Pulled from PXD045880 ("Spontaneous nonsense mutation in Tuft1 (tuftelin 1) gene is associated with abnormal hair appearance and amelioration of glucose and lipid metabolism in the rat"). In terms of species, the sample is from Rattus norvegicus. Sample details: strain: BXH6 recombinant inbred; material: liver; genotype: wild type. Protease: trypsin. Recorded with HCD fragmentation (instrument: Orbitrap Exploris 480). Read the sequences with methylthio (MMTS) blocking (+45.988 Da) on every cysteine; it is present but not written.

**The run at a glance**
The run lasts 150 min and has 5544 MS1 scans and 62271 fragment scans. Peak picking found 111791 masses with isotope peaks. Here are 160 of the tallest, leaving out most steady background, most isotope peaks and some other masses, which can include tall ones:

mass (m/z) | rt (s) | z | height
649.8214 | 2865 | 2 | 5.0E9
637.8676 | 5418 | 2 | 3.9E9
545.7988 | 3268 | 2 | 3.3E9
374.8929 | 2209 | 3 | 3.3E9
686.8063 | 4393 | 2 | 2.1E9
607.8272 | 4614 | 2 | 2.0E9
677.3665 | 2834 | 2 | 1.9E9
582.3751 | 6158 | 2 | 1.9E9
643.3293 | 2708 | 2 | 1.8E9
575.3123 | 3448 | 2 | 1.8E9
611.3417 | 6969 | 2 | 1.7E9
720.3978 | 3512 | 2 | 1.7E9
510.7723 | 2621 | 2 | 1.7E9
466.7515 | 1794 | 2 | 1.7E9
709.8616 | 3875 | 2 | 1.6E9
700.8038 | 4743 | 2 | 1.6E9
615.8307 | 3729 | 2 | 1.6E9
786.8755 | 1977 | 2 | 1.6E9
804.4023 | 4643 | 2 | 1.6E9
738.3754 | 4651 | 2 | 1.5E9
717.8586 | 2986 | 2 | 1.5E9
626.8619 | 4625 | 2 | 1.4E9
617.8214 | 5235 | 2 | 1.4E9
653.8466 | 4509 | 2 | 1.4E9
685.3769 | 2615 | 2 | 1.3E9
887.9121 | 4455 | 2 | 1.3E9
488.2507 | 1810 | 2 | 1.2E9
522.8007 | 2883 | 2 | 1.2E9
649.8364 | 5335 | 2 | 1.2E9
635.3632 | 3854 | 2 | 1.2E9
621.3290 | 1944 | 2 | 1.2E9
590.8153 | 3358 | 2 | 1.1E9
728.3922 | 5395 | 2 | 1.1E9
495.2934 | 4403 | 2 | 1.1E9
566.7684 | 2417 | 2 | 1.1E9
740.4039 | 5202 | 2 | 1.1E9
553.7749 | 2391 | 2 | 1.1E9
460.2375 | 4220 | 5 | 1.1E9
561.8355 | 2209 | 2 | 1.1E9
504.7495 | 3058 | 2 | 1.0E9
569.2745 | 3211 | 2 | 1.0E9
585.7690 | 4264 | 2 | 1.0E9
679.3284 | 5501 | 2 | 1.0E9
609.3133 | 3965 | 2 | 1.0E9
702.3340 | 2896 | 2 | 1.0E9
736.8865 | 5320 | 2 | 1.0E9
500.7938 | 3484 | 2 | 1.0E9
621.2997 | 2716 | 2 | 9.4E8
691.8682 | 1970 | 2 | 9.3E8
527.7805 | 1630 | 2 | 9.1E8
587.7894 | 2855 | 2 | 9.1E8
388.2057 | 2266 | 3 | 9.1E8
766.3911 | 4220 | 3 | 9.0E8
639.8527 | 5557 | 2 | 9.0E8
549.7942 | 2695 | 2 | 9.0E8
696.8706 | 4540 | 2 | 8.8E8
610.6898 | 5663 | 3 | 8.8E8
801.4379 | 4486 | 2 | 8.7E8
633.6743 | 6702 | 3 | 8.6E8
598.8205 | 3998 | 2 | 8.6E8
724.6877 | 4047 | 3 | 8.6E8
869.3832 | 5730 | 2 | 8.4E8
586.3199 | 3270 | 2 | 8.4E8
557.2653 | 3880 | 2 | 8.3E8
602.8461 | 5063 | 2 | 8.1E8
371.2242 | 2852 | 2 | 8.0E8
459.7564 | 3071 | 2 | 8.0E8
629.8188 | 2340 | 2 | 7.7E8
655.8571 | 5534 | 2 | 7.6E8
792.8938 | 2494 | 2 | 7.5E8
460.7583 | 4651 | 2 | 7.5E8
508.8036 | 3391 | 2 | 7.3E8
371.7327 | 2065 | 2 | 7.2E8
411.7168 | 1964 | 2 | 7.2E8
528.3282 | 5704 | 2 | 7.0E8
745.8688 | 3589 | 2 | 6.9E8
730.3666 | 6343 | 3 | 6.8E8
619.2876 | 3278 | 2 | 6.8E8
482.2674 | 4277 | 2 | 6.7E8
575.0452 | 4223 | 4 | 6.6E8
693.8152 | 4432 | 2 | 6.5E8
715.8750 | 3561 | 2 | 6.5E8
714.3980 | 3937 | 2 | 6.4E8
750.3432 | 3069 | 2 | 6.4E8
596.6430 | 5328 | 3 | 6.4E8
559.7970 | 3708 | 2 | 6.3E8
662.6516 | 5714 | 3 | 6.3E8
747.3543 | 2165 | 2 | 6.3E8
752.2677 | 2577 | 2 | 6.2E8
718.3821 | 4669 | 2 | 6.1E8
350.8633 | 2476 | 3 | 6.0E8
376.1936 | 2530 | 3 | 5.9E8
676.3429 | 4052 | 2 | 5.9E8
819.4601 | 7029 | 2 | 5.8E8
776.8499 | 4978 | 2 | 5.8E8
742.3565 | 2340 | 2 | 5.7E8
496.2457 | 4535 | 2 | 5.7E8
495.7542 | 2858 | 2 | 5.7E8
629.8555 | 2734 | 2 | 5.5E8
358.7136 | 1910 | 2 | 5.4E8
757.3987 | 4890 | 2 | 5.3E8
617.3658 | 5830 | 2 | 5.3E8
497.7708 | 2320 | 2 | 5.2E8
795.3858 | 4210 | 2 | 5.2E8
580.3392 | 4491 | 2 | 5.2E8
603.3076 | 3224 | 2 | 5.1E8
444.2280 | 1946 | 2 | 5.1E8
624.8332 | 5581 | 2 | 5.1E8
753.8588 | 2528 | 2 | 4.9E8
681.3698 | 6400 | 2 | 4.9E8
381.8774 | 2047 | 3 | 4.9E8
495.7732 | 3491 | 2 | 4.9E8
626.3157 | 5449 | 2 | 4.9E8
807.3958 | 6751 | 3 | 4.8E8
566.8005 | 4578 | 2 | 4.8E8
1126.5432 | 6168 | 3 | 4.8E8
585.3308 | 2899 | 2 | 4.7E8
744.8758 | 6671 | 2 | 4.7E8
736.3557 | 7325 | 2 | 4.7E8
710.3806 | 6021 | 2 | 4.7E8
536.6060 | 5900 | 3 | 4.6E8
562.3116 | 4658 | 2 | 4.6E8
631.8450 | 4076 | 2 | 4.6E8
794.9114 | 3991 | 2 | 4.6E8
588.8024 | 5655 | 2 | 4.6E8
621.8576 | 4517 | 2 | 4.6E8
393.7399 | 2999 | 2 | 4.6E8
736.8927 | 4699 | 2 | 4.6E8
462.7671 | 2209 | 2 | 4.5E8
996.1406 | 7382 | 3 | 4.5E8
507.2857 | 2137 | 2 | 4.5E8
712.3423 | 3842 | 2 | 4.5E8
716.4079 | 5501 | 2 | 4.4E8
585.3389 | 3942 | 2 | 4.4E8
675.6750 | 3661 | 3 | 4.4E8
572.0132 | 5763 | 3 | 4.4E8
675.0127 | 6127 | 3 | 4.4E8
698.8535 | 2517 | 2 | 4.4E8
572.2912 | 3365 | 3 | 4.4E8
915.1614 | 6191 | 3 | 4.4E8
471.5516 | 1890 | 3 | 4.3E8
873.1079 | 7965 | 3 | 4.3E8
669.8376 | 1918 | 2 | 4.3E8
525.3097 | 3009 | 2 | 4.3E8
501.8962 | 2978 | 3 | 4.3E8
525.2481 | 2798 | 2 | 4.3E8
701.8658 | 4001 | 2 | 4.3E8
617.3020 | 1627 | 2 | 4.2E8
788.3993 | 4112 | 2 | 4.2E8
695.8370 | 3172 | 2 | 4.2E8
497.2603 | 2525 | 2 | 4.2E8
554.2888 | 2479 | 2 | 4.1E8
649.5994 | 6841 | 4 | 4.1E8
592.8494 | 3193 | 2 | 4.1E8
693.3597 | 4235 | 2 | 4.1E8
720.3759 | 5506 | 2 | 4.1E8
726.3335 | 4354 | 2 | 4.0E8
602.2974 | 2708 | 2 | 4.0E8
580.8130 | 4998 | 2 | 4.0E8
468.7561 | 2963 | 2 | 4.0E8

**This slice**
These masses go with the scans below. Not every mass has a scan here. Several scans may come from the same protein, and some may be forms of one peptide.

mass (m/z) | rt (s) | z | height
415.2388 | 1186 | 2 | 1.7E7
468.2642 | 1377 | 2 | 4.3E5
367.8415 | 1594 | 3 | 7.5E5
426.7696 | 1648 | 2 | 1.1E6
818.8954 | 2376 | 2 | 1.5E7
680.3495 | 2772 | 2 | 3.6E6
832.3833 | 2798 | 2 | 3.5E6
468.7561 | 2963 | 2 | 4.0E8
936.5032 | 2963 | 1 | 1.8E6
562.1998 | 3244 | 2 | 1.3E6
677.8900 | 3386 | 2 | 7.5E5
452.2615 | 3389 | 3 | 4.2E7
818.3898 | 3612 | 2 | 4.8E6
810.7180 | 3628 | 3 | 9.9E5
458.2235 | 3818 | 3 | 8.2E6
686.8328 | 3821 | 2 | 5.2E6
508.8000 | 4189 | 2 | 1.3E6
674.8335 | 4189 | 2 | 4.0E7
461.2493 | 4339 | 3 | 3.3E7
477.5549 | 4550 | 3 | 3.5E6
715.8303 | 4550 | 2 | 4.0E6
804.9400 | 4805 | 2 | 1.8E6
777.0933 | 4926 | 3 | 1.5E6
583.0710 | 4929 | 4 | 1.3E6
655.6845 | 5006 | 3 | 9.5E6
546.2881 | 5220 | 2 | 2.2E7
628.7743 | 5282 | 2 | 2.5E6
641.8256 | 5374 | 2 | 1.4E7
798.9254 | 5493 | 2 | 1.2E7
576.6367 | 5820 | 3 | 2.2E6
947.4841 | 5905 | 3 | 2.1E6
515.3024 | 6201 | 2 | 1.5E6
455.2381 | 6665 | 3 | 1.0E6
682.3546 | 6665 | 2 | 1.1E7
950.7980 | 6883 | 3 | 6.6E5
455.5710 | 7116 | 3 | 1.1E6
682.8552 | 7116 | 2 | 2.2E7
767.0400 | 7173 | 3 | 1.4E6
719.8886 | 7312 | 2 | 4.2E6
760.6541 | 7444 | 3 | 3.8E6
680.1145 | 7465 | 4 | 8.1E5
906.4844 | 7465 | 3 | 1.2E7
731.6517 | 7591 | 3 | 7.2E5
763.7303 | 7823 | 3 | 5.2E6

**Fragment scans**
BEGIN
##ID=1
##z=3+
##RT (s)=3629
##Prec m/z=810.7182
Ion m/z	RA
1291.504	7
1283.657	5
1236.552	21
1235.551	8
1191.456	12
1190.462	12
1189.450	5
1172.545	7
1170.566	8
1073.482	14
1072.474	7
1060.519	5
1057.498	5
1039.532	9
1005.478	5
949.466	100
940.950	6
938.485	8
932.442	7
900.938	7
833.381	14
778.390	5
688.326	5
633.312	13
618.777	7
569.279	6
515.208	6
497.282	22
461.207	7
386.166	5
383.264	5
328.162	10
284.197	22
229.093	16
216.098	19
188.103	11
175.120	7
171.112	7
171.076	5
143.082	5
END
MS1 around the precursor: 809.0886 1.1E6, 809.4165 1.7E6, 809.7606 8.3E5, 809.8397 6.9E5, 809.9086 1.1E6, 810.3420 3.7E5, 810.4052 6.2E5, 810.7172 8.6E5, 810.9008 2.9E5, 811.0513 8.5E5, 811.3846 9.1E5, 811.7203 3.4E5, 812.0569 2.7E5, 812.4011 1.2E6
Peak assignments: 175.120 y1, 569.279 y4, 938.485 y8, 1039.532 y9, 1170.566 y10, 1283.657 y11, 900.938 y15++, 949.466 y16++, 1057.498 y18++, 216.098 b2, 940.950 y16-NH3++, 1005.478 y17-NH3++, 386.166 b4-H2O, 515.208 b5-H2O, 188.103 a2
Possible peptides:
1) NTTSEPPEYQLMTGAQIHQER: 0.99
Likely also present: VALVYGQM(ox)NEPPGAR/2 at m/z 809.40, with 171.112 b2, 284.197 b3, 383.264 b4, 497.282 y5, 1235.551 y11

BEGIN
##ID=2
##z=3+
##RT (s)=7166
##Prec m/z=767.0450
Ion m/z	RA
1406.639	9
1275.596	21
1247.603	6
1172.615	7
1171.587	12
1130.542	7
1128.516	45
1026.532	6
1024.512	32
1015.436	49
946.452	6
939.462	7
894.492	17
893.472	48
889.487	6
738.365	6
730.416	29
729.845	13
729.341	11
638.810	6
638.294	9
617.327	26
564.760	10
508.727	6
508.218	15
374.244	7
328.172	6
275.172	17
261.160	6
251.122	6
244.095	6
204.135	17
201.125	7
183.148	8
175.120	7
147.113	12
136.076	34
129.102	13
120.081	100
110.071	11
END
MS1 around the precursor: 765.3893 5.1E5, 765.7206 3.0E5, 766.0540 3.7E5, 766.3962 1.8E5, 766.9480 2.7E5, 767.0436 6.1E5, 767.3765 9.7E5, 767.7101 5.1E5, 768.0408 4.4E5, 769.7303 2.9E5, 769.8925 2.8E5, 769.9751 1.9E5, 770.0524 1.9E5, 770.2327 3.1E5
Peak assignments: 147.113 y1, 204.135 y2, 275.172 y3, 374.244 y4, 617.327 y6, 730.416 y7, 893.472 y8, 1024.512 y9, 1171.587 y10, 1015.436 b10, 508.218 b10++, 1128.516 b11, 564.760 b11++, 1275.596 b12, 638.294 b12++, 1406.639 b13, 129.102 y1-H2O, 201.125 int. SL, 244.095 int. NE, 261.160 int. LF, 110.071 immonium H, 120.081 immonium F, 136.076 immonium Y
Possible peptides:
1) DGTTHSTSLDLFMYLNEVAGK: 0.90

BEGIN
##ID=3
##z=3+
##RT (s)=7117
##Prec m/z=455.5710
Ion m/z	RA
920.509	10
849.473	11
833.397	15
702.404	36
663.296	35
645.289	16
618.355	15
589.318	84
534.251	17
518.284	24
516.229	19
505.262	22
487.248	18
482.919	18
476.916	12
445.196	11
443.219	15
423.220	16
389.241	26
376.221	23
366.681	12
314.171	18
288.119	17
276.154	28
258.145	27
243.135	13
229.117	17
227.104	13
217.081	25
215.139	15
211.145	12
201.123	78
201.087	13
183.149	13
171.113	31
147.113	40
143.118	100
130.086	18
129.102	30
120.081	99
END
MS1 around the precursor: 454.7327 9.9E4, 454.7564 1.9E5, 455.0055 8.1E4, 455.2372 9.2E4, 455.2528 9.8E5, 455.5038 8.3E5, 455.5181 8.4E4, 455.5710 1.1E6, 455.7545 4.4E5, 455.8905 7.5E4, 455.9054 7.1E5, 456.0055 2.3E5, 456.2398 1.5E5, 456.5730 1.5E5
Peak assignments: 147.113 y1, 276.154 y2, 389.241 y3, 518.284 y4, 589.318 y5, 702.404 y6, 849.473 y7, 920.509 y8, 229.117 b2, 445.196 b4, 516.229 b5, 663.296 b6, 129.102 y1-H2O, 130.086 y1-NH3, 258.145 y2-H2O, 645.289 b6-H2O, 201.123 a2, 201.087 int. AE, 215.139 int. LT, 217.081 int. TD, 243.135 int. EI, 288.119 int. TDA, 314.171 int. LAE, 120.081 immonium F
Possible peptides:
1) DLTDAFLAEIEK: 0.99

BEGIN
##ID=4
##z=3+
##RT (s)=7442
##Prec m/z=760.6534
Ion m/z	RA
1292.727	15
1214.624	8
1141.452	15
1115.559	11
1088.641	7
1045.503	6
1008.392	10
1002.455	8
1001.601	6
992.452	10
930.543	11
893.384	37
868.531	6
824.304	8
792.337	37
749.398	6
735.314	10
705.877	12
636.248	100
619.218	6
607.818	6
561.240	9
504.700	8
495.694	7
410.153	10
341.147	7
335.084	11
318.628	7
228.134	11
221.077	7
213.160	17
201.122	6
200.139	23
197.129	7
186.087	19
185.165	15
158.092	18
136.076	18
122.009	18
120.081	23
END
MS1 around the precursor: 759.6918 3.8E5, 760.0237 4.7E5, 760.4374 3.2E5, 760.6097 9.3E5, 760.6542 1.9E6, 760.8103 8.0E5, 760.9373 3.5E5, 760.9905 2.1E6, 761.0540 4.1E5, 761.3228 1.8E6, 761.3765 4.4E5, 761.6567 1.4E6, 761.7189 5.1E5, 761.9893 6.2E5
Peak assignments: 410.153 y3, 636.248 y5, 318.628 y5++, 735.314 y6, 792.337 y7, 893.384 y8, 992.452 y9, 1141.452 y10, 186.087 b2, 335.084 b3, 824.304 b7, 619.218 y5-NH3, 1008.392 b9-H2O, 158.092 a2, 197.129 int. VP, 201.122 int. VT, 341.147 int. PEN, 120.081 immonium F
Possible peptides:
1) NACVDQFTTLCVTGVPENCK: 0.99

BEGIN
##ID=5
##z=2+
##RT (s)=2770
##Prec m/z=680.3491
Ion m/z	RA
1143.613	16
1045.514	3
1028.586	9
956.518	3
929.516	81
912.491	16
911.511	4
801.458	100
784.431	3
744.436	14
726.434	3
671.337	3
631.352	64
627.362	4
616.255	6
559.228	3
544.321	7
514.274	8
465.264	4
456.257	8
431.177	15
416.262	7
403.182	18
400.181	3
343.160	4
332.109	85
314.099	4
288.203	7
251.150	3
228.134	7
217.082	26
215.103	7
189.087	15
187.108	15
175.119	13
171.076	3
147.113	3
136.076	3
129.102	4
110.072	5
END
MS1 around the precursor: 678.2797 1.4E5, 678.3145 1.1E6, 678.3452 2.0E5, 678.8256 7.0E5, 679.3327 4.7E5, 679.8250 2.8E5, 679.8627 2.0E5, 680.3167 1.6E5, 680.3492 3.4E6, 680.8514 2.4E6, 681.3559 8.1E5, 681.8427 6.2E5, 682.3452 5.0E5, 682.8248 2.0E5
Peak assignments: 175.119 y1, 288.203 y2, 416.262 y3, 544.321 y4, 631.352 y5, 744.436 y6, 801.458 y7, 929.516 y8, 465.264 y8++, 1028.586 y9, 1143.613 y10, 217.082 b2, 332.109 b3, 431.177 b4, 616.255 b6, 784.431 y7-NH3, 911.511 y8-H2O, 912.491 y8-NH3, 456.257 y8-H2O++, 314.099 b3-H2O, 189.087 a2, 403.182 a4, 671.337 precursor-H2O++, 187.108 int. DV-CO, 215.103 int. DV, 228.134 int. VQ, 343.160 int. DVQ, 400.181 int. DVQG
Possible peptides:
1) SEDVQGISQQIR: 0.99

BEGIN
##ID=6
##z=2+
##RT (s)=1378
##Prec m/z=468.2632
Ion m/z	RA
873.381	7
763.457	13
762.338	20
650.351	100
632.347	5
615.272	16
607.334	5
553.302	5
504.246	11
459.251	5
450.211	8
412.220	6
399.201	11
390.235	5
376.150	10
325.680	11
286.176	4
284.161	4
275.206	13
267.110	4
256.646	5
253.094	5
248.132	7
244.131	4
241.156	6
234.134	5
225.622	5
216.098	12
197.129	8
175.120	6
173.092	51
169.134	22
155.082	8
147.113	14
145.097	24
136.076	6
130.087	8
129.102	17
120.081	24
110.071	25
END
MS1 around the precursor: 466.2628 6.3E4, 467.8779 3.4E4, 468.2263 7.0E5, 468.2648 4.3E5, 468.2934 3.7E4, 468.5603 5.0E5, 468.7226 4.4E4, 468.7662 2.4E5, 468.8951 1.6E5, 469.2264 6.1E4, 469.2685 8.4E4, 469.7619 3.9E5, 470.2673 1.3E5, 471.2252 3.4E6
Peak assignments: 147.113 y1, 275.206 y2, 390.235 y3, 553.302 y4, 650.351 y5, 325.680 y5++, 173.092 b2, 286.176 b3, 129.102 y1-H2O, 130.087 y1-NH3, 632.347 y5-H2O, 155.082 b2-H2O, 145.097 a2, 244.131 int. DK, 376.150 int. PYD, 504.246 int. PYDK, 136.076 immonium Y
Possible peptides:
1) TAIPYDKK: 0.99

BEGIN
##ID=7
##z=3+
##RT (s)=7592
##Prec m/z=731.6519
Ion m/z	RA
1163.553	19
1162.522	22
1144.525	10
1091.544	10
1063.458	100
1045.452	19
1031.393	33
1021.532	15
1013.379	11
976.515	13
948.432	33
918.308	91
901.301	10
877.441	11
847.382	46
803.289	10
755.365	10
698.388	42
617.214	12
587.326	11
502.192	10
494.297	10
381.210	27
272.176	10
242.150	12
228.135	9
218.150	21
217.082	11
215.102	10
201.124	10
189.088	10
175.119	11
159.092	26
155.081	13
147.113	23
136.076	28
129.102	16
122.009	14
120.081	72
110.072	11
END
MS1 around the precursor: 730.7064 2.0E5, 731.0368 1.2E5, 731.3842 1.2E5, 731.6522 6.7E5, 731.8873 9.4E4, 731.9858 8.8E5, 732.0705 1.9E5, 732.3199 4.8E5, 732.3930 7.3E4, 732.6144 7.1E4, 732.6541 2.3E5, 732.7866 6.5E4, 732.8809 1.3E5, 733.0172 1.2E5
Peak assignments: 147.113 y1, 218.150 y2, 381.210 y3, 494.297 y4, 698.388 y6, 847.382 y7, 948.432 y8, 1063.458 y9, 1162.522 y10, 502.192 b4, 617.214 b5, 803.289 b7, 918.308 b8, 1031.393 b9, 129.102 y1-H2O, 201.124 y2-NH3, 1045.452 y9-H2O, 1144.525 y10-H2O, 1013.379 b9-H2O, 189.088 int. DT-CO, 215.102 int. VD, 217.082 int. DT, 120.081 immonium F, 136.076 immonium Y, 159.092 immonium W
Possible peptides:
1) WADEDGEDLVDTCGFLYAK: 0.90

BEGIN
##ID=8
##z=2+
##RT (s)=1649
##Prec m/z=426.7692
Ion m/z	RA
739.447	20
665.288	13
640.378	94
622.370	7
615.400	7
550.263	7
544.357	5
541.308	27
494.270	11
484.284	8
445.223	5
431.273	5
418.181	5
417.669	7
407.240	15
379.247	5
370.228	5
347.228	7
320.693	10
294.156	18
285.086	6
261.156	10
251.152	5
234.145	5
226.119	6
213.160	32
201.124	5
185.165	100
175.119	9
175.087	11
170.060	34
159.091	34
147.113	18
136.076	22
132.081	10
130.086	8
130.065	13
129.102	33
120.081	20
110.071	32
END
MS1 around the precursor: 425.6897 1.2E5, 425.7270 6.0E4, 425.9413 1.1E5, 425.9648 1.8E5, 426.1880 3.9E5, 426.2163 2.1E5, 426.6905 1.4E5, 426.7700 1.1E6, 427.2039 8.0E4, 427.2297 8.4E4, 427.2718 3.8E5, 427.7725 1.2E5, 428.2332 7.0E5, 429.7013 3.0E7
Peak assignments: 147.113 y1, 234.145 y2, 347.228 y3, 484.284 y4, 541.308 y5, 640.378 y6, 320.693 y6++, 739.447 y7, 370.228 y7++, 213.160 b2, 129.102 y1-H2O, 130.086 y1-NH3, 622.370 y6-H2O, 185.165 a2, 201.124 int. LS, 251.152 int. HL, 294.156 int. VGH, 407.240 int. VGHL, 110.071 immonium H
Possible peptides:
1) LVVGHLSK: 0.99

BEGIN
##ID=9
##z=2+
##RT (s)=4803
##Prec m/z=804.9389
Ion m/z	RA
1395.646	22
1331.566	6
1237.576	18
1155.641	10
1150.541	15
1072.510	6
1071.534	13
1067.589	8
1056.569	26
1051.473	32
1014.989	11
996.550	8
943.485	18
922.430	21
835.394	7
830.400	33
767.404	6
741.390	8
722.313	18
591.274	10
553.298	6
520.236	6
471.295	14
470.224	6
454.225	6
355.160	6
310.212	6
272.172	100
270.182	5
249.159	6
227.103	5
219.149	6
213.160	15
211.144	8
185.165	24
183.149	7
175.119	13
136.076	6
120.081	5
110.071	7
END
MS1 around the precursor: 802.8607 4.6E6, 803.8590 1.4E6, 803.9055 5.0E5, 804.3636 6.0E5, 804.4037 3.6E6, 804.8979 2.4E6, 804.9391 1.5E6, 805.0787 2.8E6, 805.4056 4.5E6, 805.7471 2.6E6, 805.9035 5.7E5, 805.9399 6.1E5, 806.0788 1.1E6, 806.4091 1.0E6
Peak assignments: 175.119 y1, 830.400 y7, 943.485 y8, 1056.569 y9, 1155.641 y10, 454.225 b4, 553.298 b5, 310.212 int. PLV
Possible peptides:
1) ENPLVILPAQETER: 0.90

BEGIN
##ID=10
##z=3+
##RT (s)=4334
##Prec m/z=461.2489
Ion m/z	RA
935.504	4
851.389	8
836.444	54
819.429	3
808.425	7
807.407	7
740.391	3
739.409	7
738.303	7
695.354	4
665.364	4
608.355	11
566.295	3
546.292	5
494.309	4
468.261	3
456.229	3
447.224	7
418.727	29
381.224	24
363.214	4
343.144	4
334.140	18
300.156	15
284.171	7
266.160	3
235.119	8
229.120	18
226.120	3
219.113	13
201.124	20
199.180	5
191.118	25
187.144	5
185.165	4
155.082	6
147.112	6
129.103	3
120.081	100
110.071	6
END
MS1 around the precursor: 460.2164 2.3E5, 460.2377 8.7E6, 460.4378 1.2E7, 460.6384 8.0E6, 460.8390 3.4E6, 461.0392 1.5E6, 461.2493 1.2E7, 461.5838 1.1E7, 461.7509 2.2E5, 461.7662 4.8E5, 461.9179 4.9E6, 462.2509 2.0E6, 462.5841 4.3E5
Peak assignments: 147.112 y1, 284.171 y2, 381.224 y3, 191.118 y3++, 494.309 y4, 608.355 y5, 836.444 y7, 418.727 y7++, 935.504 y8, 468.261 y8++, 219.113 b2, 334.140 b3, 447.224 b4, 546.292 b5, 129.103 y1-H2O, 266.160 y2-H2O, 363.214 y3-H2O, 201.124 int. DI-CO, 229.120 int. DI, 235.119 int. PH, 300.156 int. ADI, 343.144 int. PMN, 456.229 int. PMNL, 110.071 immonium H, 120.081 immonium F
Possible peptides:
1) FADIVPMNLPHK: 0.99

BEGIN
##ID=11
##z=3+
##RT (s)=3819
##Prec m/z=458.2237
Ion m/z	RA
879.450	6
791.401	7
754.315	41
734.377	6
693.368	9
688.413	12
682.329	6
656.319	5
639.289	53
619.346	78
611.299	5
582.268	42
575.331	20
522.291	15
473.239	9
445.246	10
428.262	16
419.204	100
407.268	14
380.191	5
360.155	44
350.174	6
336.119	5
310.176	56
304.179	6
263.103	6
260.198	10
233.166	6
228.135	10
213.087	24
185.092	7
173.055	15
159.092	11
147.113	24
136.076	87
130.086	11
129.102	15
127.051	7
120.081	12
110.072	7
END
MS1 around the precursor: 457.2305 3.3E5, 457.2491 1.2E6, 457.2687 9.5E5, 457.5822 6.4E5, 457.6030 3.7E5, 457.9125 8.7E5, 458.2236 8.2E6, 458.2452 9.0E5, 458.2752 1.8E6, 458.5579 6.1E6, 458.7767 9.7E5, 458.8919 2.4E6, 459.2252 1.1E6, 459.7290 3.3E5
Peak assignments: 147.113 y1, 260.198 y2, 407.268 y3, 522.291 y4, 619.346 y5, 310.176 y5++, 734.377 y6, 791.401 y7, 304.179 b2, 419.204 b3, 582.268 b4, 639.289 b5, 754.315 b6, 129.102 y1-H2O, 130.086 y1-NH3, 611.299 a5, 173.055 int. GD, 185.092 int. DP-CO, 213.087 int. DP, 263.103 int. FD, 336.119 int. DYG, 360.155 int. PDF, 473.239 int. PDFI, 120.081 immonium F, 136.076 immonium Y
Possible peptides:
1) RFDYGDPDFIK: 0.99

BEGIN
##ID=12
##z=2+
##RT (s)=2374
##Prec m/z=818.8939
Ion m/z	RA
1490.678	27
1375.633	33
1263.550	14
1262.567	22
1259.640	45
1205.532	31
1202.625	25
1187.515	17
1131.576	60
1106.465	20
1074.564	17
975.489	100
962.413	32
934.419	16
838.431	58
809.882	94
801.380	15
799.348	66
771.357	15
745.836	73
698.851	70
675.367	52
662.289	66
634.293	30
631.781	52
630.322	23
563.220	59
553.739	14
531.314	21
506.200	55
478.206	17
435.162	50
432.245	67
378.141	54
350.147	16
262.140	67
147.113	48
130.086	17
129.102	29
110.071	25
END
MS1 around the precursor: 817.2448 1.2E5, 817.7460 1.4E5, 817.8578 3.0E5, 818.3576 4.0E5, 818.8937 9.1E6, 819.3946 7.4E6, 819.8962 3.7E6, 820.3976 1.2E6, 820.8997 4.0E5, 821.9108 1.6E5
Peak assignments: 147.113 y1, 432.245 y4, 1205.532 b11, 1490.678 b14, 745.836 b14++, 129.102 y1-H2O, 130.086 y1-NH3, 1187.515 b11-H2O, 809.882 precursor-H2O++
Possible peptides:
1) RNQLDVSYGDGVGEK: 0.40

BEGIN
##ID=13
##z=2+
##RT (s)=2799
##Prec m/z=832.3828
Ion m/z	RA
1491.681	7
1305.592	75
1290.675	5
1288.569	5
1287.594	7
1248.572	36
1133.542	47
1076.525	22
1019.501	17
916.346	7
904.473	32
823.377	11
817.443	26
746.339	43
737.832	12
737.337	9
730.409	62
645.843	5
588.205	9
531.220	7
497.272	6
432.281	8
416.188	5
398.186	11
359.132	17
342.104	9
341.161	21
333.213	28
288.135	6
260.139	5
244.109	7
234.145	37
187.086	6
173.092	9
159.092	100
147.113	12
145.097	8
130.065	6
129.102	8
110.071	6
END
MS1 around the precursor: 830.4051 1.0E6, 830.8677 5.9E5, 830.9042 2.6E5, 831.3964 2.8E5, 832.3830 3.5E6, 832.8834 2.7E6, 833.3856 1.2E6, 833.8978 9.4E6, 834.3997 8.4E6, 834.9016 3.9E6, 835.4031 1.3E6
Peak assignments: 147.113 y1, 234.145 y2, 333.213 y3, 432.281 y4, 730.409 y7, 817.443 y8, 904.473 y9, 1019.501 y10, 1076.525 y11, 1133.542 y12, 1248.572 y13, 1305.592 y14, 1491.681 y15, 746.339 y15++, 173.092 b2, 416.188 b4, 531.220 b5, 129.102 y1-H2O, 1288.569 y14-NH3, 737.337 y15-H2O++, 737.832 y15-NH3++, 341.161 b3-H2O, 398.186 b4-H2O, 916.346 b10-H2O, 145.097 a2, 823.377 precursor-H2O++, 244.109 int. WG, 260.139 int. TW-CO, 288.135 int. TW, 359.132 int. WGD, 497.272 int. PSNVV, 159.092 immonium W
Possible peptides:
1) ATWGDGGDSSPSNVVSK: 0.99

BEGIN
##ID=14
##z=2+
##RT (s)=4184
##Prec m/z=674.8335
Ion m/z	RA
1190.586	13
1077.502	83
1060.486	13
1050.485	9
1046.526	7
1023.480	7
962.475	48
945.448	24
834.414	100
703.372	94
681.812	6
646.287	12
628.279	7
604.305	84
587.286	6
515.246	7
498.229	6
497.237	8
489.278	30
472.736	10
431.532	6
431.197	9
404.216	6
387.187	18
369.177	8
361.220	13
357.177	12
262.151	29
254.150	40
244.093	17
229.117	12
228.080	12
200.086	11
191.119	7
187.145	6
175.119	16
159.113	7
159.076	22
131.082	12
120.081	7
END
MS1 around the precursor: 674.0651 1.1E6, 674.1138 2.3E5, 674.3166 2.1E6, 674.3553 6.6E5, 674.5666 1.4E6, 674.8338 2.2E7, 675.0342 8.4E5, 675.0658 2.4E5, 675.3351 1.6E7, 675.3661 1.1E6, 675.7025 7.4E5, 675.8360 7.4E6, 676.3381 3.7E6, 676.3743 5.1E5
Peak assignments: 175.119 y1, 262.151 y2, 361.220 y3, 489.278 y4, 604.305 y5, 703.372 y6, 834.414 y7, 962.475 y8, 1077.502 y9, 1190.586 y10, 159.076 b2, 387.187 b4, 515.246 b5, 646.287 b6, 587.286 y5-NH3, 945.448 y8-NH3, 472.736 y8-H2O++, 254.150 b3-H2O, 369.177 b4-H2O, 497.237 b5-H2O, 628.279 b6-H2O, 131.082 a2, 229.117 int. LD, 244.093 int. DQ, 357.177 int. LDQ
Possible peptides:
1) GTLDQMVDQVSR: 0.99

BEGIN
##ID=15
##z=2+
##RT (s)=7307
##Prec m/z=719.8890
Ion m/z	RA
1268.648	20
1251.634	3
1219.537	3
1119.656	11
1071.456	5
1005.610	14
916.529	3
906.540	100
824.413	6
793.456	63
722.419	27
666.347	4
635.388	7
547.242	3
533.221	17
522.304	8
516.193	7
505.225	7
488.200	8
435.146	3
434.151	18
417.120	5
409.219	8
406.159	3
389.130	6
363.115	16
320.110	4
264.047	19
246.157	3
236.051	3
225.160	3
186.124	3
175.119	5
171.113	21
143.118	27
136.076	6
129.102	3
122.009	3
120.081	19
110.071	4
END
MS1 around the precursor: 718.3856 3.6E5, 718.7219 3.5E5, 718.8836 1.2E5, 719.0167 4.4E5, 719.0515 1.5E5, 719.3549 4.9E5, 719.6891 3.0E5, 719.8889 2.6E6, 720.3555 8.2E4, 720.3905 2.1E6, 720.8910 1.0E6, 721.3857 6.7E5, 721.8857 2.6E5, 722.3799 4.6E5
Peak assignments: 175.119 y1, 246.157 y2, 409.219 y3, 522.304 y4, 635.388 y5, 722.419 y6, 793.456 y7, 906.540 y8, 1005.610 y9, 1119.656 y10, 1268.648 y11, 171.113 b2, 320.110 b3, 434.151 b4, 533.221 b5, 1251.634 y11-NH3, 516.193 b5-NH3, 143.118 a2, 406.159 a4, 505.225 a5, 236.051 int. CN-CO, 264.047 int. CN, 363.115 int. VCN, 136.076 immonium Y
Possible peptides:
1) AVCNVIASLIYAR: 0.90

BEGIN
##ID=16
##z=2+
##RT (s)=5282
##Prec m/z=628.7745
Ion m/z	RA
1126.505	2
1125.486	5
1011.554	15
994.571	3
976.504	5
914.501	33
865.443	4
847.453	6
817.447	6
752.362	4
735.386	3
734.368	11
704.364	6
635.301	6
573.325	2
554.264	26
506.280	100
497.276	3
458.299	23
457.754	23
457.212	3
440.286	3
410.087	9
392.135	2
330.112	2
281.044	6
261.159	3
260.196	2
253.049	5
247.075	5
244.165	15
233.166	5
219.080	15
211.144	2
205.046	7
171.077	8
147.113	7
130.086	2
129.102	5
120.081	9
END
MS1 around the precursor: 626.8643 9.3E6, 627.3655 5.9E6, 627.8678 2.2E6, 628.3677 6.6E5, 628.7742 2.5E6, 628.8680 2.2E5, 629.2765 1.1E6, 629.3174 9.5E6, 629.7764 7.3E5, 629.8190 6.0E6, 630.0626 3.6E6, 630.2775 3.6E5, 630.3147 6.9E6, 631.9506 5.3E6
Peak assignments: 147.113 y1, 244.165 y2, 635.301 y5, 734.368 y6, 847.453 y7, 976.504 y8, 1125.486 y9, 281.044 b2, 410.087 b3, 129.102 y1-H2O, 130.086 y1-NH3, 253.049 a2, 120.081 immonium F
Possible peptides:
1) MCEIVFEDPK: 0.99
Likely also present: DMPPLMDPTLK/2 at m/z 629.32, with 247.075 b2, 260.196 y2, 458.299 y4, 554.264 b5, 573.325 y5, 704.364 y6, 817.447 y7, 914.501 y8, 1011.554 y9

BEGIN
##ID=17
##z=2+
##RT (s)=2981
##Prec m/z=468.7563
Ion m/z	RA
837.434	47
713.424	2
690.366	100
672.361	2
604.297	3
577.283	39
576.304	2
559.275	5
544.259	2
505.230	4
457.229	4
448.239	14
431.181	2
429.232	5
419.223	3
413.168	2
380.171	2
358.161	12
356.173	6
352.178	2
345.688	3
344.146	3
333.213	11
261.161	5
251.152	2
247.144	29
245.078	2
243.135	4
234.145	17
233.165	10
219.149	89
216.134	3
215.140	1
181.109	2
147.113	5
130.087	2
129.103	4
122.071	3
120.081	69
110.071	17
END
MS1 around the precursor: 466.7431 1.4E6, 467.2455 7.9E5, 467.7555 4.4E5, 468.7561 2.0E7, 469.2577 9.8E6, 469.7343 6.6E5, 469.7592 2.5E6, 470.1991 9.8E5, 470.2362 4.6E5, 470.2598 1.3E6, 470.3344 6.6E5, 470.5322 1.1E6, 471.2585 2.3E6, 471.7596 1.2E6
Peak assignments: 147.113 y1, 234.145 y2, 333.213 y3, 448.239 y4, 577.283 y5, 690.366 y6, 345.688 y6++, 837.434 y7, 419.223 y7++, 247.144 b2, 604.297 b5, 129.103 y1-H2O, 130.087 y1-NH3, 216.134 y2-H2O, 559.275 y5-H2O, 672.361 y6-H2O, 219.149 a2, 576.304 a5, 215.140 int. IE-CO, 233.165 int. FI-CO, 243.135 int. IE, 245.078 int. ED, 261.161 int. FI, 344.146 int. EDV, 358.161 int. IED, 457.229 int. IEDV, 505.230 int. FIED, 120.081 immonium F
Possible peptides:
1) VFIEDVSK: 0.99

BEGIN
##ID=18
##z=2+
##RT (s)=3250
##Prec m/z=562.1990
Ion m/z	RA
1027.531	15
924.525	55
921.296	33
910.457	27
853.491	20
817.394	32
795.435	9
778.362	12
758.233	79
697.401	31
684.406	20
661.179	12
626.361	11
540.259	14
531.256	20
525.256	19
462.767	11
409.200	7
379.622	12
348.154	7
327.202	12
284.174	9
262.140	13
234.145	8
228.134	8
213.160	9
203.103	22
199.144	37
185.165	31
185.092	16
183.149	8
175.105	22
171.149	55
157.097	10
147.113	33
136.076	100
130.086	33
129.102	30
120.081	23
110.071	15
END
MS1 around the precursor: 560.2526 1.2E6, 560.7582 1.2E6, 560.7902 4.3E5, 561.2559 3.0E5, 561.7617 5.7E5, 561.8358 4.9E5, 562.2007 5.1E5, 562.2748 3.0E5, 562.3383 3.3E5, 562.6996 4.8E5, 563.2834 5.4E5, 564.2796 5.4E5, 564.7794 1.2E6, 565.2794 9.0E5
Peak assignments: 147.113 y1, 661.179 y5, 758.233 y6, 379.622 y6++, 921.296 y7, 203.103 b2, 129.102 y1-H2O, 130.086 y1-NH3, 185.092 b2-H2O, 348.154 b3-H2O, 175.105 a2, 136.076 immonium Y
Possible peptides:
1) TTYPCSCEK: 0.99

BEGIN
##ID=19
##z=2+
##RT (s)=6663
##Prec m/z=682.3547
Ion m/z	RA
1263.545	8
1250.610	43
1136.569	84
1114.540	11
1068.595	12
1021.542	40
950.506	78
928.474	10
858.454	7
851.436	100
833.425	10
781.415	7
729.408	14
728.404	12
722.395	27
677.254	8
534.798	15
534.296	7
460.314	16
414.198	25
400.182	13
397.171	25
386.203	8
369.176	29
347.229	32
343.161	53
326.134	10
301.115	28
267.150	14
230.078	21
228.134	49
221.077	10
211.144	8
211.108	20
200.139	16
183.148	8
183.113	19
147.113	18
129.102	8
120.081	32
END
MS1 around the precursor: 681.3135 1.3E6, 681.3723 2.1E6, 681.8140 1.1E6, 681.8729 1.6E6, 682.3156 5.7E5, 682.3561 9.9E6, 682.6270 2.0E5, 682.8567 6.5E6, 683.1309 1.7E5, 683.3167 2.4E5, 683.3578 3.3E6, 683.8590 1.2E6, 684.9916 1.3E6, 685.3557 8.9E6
Peak assignments: 147.113 y1, 347.229 y3, 460.314 y4, 722.395 y6, 851.436 y7, 950.506 y8, 1021.542 y9, 1136.569 y10, 1250.610 y11, 228.134 b2, 343.161 b3, 414.198 b4, 129.102 y1-H2O, 833.425 y7-H2O, 211.108 b2-NH3, 326.134 b3-NH3, 397.171 b4-NH3, 200.139 a2, 386.203 a4, 230.078 int. ND, 301.115 int. NDA, 400.182 int. NDAV
Possible peptides:
1) INDAVECLLSLK: 0.99

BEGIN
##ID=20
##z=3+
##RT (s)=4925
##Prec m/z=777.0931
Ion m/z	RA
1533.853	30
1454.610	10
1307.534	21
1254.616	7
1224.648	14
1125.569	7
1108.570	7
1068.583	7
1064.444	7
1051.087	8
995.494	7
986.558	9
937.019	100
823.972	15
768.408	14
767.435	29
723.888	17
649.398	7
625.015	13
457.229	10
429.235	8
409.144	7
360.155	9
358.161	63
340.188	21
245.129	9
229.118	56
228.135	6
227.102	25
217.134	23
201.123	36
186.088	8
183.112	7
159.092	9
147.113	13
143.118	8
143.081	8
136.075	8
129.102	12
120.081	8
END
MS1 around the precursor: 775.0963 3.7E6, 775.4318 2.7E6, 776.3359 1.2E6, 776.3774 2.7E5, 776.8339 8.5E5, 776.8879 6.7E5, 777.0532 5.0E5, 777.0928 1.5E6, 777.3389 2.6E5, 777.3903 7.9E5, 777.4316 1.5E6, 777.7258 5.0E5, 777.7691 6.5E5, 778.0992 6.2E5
Peak assignments: 147.113 y1, 1125.569 y9, 1224.648 y10, 1533.853 y13, 767.435 y13++, 823.972 y14++, 937.019 y16++, 986.558 y17++, 229.118 b2, 358.161 b3, 457.229 b4, 129.102 y1-H2O, 201.123 a2, 429.235 a4, 227.102 int. PE, 340.188 int. PEL, 136.075 immonium Y
Possible peptides:
1) VEEVPELPLVVEDKVESYKK: 0.90

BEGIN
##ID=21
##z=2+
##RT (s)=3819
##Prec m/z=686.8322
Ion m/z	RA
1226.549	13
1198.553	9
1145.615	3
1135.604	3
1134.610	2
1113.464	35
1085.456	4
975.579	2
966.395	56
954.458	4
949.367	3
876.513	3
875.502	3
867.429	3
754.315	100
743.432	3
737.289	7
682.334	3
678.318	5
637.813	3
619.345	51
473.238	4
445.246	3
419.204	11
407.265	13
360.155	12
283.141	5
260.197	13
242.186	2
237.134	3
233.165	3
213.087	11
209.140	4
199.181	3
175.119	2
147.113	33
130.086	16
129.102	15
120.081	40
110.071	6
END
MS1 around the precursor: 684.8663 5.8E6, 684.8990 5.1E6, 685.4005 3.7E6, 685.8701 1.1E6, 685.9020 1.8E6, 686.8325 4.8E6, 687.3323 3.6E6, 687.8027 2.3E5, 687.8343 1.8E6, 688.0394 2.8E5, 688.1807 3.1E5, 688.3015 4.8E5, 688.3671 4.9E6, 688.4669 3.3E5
Same neutral mass as scan 11, at another charge and at about the same time. Recurring here: that scan's b3, b6, y1, y2, y3 and y5.
Peak assignments: 147.113 y1, 260.197 y2, 407.265 y3, 619.345 y5, 954.458 y8, 419.204 b3, 754.315 b6, 966.395 b8, 1113.464 b9, 1226.549 b10, 129.102 y1-H2O, 130.086 y1-NH3, 242.186 y2-H2O, 737.289 b6-NH3, 949.367 b8-NH3, 1198.553 a10, 678.318 precursor-NH3++, 213.087 int. DP, 360.155 int. PDF, 473.238 int. PDFI, 120.081 immonium F
Possible peptides:
1) RFDYGDPDFIK: 0.99

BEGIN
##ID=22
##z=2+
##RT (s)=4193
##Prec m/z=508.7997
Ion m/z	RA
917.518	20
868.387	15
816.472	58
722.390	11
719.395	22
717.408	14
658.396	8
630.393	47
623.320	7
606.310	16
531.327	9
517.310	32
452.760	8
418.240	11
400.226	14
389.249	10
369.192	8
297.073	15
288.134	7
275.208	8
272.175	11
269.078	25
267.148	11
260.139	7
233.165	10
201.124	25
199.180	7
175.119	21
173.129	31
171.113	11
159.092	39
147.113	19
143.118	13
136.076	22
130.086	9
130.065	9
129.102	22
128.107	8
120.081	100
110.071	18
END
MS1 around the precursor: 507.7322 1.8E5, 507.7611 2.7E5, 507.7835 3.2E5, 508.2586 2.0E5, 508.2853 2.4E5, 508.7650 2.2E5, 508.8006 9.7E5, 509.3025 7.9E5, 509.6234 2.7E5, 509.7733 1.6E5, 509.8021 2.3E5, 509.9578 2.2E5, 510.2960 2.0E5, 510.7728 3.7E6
Peak assignments: 175.119 y1, 389.249 y3, 517.310 y4, 630.393 y5, 816.472 y6, 917.518 y7, 201.124 b2, 400.226 y6-NH3++, 369.192 b3-H2O, 173.129 a2, 260.139 int. TW-CO, 288.134 int. TW, 159.092 immonium W
Possible peptides:
1) VTWLQTIR: 0.98

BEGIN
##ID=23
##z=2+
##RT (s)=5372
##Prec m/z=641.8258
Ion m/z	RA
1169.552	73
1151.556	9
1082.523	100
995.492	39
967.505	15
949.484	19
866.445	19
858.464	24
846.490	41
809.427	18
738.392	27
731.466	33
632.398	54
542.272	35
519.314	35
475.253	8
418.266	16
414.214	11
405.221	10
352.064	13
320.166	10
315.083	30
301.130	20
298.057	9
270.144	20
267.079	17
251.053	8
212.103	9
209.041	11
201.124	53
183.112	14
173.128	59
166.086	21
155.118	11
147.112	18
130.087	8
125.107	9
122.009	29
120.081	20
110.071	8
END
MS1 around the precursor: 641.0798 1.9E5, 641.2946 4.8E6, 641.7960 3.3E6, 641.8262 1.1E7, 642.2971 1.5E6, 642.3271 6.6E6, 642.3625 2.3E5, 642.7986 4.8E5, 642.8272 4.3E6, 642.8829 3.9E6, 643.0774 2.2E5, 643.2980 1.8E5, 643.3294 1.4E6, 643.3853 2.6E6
Peak assignments: 147.112 y1, 418.266 y4, 519.314 y5, 632.398 y6, 731.466 y7, 846.490 y8, 995.492 y9, 1082.523 y10, 1169.552 y11, 201.124 b2, 130.087 y1-NH3, 183.112 b2-H2O, 270.144 b3-H2O, 173.128 a2, 352.064 int. SCD
Possible peptides:
1) LSSCDVLTSAIK: 0.99

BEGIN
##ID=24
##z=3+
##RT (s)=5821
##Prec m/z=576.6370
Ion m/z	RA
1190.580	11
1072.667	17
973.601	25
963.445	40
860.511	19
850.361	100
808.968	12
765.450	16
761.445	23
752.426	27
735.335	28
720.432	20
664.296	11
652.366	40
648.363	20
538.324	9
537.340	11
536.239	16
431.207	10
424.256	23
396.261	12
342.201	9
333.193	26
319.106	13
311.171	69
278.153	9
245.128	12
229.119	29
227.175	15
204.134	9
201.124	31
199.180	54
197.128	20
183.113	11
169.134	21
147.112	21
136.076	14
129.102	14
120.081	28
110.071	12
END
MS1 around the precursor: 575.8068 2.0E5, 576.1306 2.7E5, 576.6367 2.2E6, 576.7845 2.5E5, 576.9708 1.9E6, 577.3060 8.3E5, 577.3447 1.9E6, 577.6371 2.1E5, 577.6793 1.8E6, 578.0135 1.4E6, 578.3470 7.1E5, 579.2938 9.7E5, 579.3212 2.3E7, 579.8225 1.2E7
Peak assignments: 147.112 y1, 278.153 y2, 536.239 y4, 664.296 y5, 735.335 y6, 850.361 y7, 963.445 y8, 1190.580 y10, 229.119 b2, 342.201 b3, 538.324 b5, 652.366 b6, 765.450 b7, 129.102 y1-H2O, 201.124 a2, 169.134 int. PV-CO, 197.128 int. PV, 311.171 int. PVN, 424.256 int. IPVN, 537.340 int. PVNIL
Possible peptides:
1) EVIPVNILDAQEEMK: 0.99
Likely also present: LLGNM(ox)IVIVLGHHLGK/3 at m/z 577.34, with 204.134 y2, 227.175 b2, 761.445 y7, 860.511 y8, 973.601 y9, 1072.667 y10

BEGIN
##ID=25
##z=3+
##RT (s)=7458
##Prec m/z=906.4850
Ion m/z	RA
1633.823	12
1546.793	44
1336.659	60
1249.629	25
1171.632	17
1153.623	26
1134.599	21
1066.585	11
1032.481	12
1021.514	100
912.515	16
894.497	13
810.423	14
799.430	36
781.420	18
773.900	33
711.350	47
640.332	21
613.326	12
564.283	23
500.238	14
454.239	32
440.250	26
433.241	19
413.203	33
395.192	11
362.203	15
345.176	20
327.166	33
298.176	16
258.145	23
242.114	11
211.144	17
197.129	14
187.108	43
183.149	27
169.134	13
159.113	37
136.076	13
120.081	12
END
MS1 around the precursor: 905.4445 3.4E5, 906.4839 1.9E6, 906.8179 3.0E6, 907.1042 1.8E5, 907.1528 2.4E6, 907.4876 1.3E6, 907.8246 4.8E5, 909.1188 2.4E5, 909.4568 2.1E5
Peak assignments: 362.203 y4, 433.241 y5, 564.283 y6, 711.350 y7, 810.423 y8, 454.239 y9++, 1021.514 y10, 1134.599 y11, 1249.629 y12, 1336.659 y13, 1546.793 y15, 773.900 y15++, 1633.823 y16, 187.108 b2, 258.145 b3, 345.176 b4, 799.430 b9, 912.515 b10, 1171.632 b13, 327.166 b4-H2O, 440.250 b5-H2O, 781.420 b9-H2O, 894.497 b10-H2O, 1066.585 b12-H2O, 1153.623 b13-H2O, 159.113 a2, 169.134 int. PV-CO, 183.149 int. PI-CO, 197.129 int. PV, 211.144 int. PI, 298.176 int. SPI, 413.203 int. PISD, 640.332 int. PISDLN, 120.081 immonium F
Possible peptides:
1) SVASIGGNIITASPISDLNPVFMASGAK: 0.99

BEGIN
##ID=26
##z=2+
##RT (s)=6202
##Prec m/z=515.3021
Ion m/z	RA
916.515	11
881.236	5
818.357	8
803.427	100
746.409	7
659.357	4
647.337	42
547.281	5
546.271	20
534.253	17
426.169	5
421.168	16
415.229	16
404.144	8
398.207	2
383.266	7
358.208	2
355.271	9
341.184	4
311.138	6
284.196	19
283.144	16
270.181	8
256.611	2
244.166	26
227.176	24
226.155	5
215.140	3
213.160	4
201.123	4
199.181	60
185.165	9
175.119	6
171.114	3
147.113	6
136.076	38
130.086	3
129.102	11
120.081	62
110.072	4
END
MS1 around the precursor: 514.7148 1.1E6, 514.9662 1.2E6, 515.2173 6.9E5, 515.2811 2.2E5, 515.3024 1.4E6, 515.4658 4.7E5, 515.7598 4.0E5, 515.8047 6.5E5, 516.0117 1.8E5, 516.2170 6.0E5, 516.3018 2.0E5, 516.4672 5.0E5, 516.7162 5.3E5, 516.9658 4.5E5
Peak assignments: 175.119 y1, 421.168 y3, 534.253 y4, 647.337 y5, 746.409 y6, 803.427 y7, 916.515 y8, 227.176 b2, 284.196 b3, 383.266 b4, 404.144 y3-NH3, 199.181 a2, 355.271 a4, 171.114 int. LG, 185.165 int. VL-CO, 213.160 int. VL, 270.181 int. LGV
Possible peptides:
1) LLGVLLPCR: 0.99

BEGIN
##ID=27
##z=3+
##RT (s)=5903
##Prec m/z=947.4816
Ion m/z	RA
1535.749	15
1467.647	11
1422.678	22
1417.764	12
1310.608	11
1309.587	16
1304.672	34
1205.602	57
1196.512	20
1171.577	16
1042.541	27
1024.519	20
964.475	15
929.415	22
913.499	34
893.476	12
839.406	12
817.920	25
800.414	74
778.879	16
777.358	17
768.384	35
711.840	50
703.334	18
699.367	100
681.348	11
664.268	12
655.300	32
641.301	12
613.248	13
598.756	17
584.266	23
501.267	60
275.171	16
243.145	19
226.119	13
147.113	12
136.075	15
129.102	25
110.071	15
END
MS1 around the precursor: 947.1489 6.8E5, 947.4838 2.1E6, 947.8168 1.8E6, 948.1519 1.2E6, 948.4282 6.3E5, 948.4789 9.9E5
Peak assignments: 147.113 y1, 275.171 y2, 501.267 y4, 699.367 y6, 800.414 y7, 913.499 y8, 1042.541 y9, 1205.602 y10, 1304.672 y11, 1417.764 y12, 243.145 b2, 584.266 b5, 1196.512 b11, 598.756 b11++, 1309.587 b12, 655.300 b12++, 1422.678 b13, 711.840 b13++, 1535.749 b14, 768.384 b14++, 817.920 b15++, 129.102 y1-H2O, 226.119 b2-NH3, 703.334 b13-NH3++, 613.248 int. PPSDTD, 136.075 immonium Y
Possible peptides:
1) NKPEDPPSDTDILIVYELTPTPEQK via the M+1 peak: 0.90

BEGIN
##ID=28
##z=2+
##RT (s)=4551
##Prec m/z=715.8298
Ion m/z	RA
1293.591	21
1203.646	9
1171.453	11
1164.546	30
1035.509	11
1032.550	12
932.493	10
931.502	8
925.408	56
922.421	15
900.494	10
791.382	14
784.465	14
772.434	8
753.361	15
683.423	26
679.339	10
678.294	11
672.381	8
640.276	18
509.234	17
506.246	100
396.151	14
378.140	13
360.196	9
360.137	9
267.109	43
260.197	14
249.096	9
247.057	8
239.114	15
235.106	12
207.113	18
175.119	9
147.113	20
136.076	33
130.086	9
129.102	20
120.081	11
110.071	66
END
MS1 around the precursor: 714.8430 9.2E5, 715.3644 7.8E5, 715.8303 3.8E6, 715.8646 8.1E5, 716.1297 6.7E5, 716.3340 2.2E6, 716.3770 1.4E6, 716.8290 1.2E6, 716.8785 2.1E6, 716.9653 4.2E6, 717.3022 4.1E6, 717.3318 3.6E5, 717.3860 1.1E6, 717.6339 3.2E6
Peak assignments: 147.113 y1, 260.197 y2, 506.246 y4, 678.294 y6, 791.382 y7, 922.421 y8, 1035.509 y9, 1164.546 y10, 1293.591 y11, 267.109 b2, 396.151 b3, 509.234 b4, 640.276 b5, 753.361 b6, 925.408 b8, 1171.453 b10, 129.102 y1-H2O, 130.086 y1-NH3, 249.096 b2-H2O, 378.140 b3-H2O, 239.114 a2, 247.057 int. PC, 110.071 immonium H
Possible peptides:
1) HEELMLGDPCLK: 0.99
Likely also present: SFYTM(ox)TPLLGQR/2 at m/z 715.36, with 175.119 y1, 235.106 b2, 683.423 y6, 784.465 y7, 931.502 y8, 1032.550 y9

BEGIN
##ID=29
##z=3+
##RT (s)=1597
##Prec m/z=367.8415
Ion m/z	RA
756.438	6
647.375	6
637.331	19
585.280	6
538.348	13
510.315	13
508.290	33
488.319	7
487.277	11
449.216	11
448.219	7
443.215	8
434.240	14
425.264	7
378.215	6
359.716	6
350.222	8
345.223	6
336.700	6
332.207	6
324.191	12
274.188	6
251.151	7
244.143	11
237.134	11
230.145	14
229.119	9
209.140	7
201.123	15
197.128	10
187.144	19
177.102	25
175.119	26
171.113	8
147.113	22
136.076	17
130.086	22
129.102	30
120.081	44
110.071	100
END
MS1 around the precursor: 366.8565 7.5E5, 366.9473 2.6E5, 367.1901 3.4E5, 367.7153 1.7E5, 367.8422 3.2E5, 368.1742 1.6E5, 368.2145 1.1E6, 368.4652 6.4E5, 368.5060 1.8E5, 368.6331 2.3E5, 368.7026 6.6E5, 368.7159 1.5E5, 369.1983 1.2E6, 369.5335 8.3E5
Peak assignments: 175.119 y1, 274.188 y2, 510.315 y4, 647.375 y5, 324.191 y5++, 449.216 y7++, 177.102 a2, 110.071 immonium H, 120.081 immonium F
Possible peptides:
1) GFTCHHVVR: 0.99

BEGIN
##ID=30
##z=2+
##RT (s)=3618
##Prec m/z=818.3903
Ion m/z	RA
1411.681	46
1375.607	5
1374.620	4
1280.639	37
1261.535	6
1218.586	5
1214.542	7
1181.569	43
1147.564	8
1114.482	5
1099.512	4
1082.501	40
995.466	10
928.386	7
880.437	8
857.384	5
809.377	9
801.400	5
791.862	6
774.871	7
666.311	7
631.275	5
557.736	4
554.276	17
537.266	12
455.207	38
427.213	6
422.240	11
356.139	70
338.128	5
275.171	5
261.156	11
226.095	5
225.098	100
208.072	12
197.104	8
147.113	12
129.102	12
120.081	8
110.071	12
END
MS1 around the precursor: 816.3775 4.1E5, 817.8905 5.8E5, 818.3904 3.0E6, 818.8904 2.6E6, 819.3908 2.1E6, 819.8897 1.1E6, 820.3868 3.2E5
Peak assignments: 147.113 y1, 275.171 y2, 422.240 y3, 537.266 y4, 666.311 y5, 880.437 y7, 995.466 y8, 1082.501 y9, 1181.569 y10, 1280.639 y11, 1411.681 y12, 774.871 y13++, 225.098 b2, 356.139 b3, 455.207 b4, 554.276 b5, 857.384 b8, 1099.512 b10, 1214.542 b11, 129.102 y1-H2O, 338.128 b3-H2O, 197.104 a2, 427.213 a4, 809.377 precursor-H2O++, 110.071 immonium H, 120.081 immonium F
Possible peptides:
1) SHMVVSDTLEDFQK: 0.99

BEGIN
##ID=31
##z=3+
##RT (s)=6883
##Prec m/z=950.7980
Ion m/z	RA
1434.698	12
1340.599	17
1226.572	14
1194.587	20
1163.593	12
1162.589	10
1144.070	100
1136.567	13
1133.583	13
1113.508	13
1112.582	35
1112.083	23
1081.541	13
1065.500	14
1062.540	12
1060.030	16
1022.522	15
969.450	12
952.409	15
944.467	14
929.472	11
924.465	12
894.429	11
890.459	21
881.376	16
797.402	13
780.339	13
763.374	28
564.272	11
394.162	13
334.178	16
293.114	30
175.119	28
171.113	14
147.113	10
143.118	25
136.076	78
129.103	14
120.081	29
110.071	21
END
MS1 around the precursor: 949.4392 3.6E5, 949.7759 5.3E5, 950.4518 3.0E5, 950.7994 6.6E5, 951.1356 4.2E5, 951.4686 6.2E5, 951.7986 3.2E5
Peak assignments: 175.119 y1, 1113.508 y9, 1226.572 y10, 1060.030 y18++, 1144.070 y20++, 1194.587 y21++, 171.113 b2, 334.178 b3, 564.272 b5, 1022.522 y17-H2O++, 1162.589 y21-CH4SO++, 143.118 a2, 929.472 precursor-CH4SO+++, 293.114 int. YE, 394.162 int. YET, 110.071 immonium H, 120.081 immonium F, 136.076 immonium Y
Possible peptides:
1) GIYETPAGTILYHAHLDIEAFTM(ox)DR: 0.90

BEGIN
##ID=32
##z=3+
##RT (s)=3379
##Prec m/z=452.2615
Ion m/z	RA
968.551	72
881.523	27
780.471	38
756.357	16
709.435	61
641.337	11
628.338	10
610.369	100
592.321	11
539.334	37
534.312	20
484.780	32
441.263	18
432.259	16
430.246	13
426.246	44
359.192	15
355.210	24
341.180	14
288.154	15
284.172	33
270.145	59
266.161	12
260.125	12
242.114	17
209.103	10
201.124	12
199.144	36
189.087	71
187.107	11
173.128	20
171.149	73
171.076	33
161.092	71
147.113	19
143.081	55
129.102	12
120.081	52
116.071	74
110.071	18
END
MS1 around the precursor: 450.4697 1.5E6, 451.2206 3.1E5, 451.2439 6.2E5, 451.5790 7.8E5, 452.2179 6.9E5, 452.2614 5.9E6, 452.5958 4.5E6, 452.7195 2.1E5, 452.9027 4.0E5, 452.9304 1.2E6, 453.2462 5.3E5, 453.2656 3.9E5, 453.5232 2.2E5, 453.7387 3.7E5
Peak assignments: 147.113 y1, 284.172 y2, 355.210 y3, 426.246 y4, 539.334 y5, 610.369 y6, 709.435 y7, 780.471 y8, 881.523 y9, 441.263 y9++, 968.551 y10, 484.780 y10++, 534.312 y11++, 189.087 b2, 288.154 b3, 129.102 y1-H2O, 266.161 y2-H2O, 432.259 y9-H2O++, 171.076 b2-H2O, 270.145 b3-H2O, 628.338 b7-H2O, 161.092 a2, 143.081 int. AA, 171.149 int. VV-CO, 173.128 int. TV-CO, 187.107 int. VS, 199.144 int. VV, 201.124 int. TV, 209.103 int. AH, 242.114 int. STA-H2O, 260.125 int. STA, 359.192 int. VSTA, 110.071 immonium H
Possible peptides:
1) STVVSTAVALAAHK: 0.99

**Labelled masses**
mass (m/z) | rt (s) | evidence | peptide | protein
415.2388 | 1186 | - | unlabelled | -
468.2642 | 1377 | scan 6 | TAIPYDKK | Cd302
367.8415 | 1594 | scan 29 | GFTCHHVVR | Insr
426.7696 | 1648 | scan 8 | LVVGHLSK | Pdp2
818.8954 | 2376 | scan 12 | RNQLDVSYGDGVGEK (only a guess) | Afmid, if the peptide is right
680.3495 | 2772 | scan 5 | SEDVQGISQQIR | Parp14
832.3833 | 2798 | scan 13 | ATWGDGGDSSPSNVVSK | Snap23
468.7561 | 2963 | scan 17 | VFIEDVSK | Ass1
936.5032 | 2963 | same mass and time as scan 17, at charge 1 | VFIEDVSK | Ass1
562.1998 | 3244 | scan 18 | TTYPCSCEK | Cd82
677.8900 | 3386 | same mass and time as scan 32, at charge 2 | STVVSTAVALAAHK | a variant or close relative of Xdh
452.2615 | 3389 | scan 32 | STVVSTAVALAAHK | a variant or close relative of Xdh
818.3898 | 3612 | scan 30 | SHMVVSDTLEDFQK | Eprs1
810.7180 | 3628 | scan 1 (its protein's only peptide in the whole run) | NTTSEPPEYQLMTGAQIHQER | Mtif3 (rests on one peptide)
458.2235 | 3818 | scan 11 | RFDYGDPDFIK | Cyp2d3
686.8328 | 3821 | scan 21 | RFDYGDPDFIK | Cyp2d3
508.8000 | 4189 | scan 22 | VTWLQTIR | Ric8a
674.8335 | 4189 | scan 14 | GTLDQMVDQVSR | Afmid
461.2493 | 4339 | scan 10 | FADIVPMNLPHK | Cyp2d3
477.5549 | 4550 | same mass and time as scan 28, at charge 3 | HEELMLGDPCLK | Eprs1
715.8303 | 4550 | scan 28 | HEELMLGDPCLK | Eprs1
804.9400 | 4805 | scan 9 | ENPLVILPAQETER | Ric8a
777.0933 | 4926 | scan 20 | VEEVPELPLVVEDKVESYKK | Rpl4
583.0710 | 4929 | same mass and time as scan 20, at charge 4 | VEEVPELPLVVEDKVESYKK | Rpl4
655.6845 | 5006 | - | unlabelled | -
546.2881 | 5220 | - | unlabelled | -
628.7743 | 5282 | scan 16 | MCEIVFEDPK | Eprs1
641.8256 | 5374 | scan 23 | LSSCDVLTSAIK | Eprs1
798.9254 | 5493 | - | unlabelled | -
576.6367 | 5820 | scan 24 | EVIPVNILDAQEEMK | Eprs1
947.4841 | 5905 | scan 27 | NKPEDPPSDTDILIVYELTPTPEQK via the M+1 peak | -
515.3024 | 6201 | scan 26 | LLGVLLPCR | Pdp2
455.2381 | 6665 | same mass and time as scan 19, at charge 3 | INDAVECLLSLK | Eprs1
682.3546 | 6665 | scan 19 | INDAVECLLSLK | Eprs1
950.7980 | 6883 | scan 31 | GIYETPAGTILYHAHLDIEAFTM(ox)DR | Ass1
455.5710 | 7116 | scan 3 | DLTDAFLAEIEK | Cyp2d3
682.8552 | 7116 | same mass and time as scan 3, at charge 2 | DLTDAFLAEIEK | Cyp2d3
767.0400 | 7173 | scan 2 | DGTTHSTSLDLFMYLNEVAGK | Ass1
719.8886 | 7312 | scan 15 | AVCNVIASLIYAR | Cyp2d3
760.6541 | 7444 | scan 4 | NACVDQFTTLCVTGVPENCK | Xdh
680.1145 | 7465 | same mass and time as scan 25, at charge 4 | SVASIGGNIITASPISDLNPVFMASGAK | Xdh
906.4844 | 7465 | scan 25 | SVASIGGNIITASPISDLNPVFMASGAK | Xdh
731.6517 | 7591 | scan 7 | WADEDGEDLVDTCGFLYAK | Cd302
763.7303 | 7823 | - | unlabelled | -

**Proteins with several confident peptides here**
- Scans 2, 17 and 31: 3 peptides of Argininosuccinate synthase (Ass1, P09034). These scans cover residues 59-66, 240-260 and 280-304 of its 412 residues.
- Scans 3, 10, 11, 15 and 21: 4 peptides of Cytochrome P450 2D3 (Cyp2d3, P12938). These scans cover residues 184-207, 273-284 and 369-380 of its 500 residues.
- Scans 4, 25 and 32: 3 peptides of Xanthine dehydrogenase/oxidase (Xdh, P22985) or of its close relatives.
- Scans 6 and 7: 2 peptides of CD302 antigen (Cd302, Q5FVR3). These scans cover residues 113-131 and 152-159 of its 228 residues.
- Scans 8 and 26: 2 peptides of [Pyruvate dehydrogenase [acetyl-transferring]]-phosphatase 2, mitochondrial (Pdp2, O88484). These scans cover residues 339-347 and 427-434 of its 530 residues.
- Scans 9 and 22: 2 peptides of Chaperone Ric-8A (Ric8a, Q80ZG1). These scans cover residues 64-71 and 206-219 of its 530 residues.
- Scans 16, 19, 23, 24, 28 and 30: 6 peptides of Bifunctional glutamate/proline--tRNA ligase (Eprs1, A0A8I6GJ92). These scans cover residues 89-100, 521-535, 658-669, 857-868, 1258-1267 and 1429-1442 of its 1519 residues.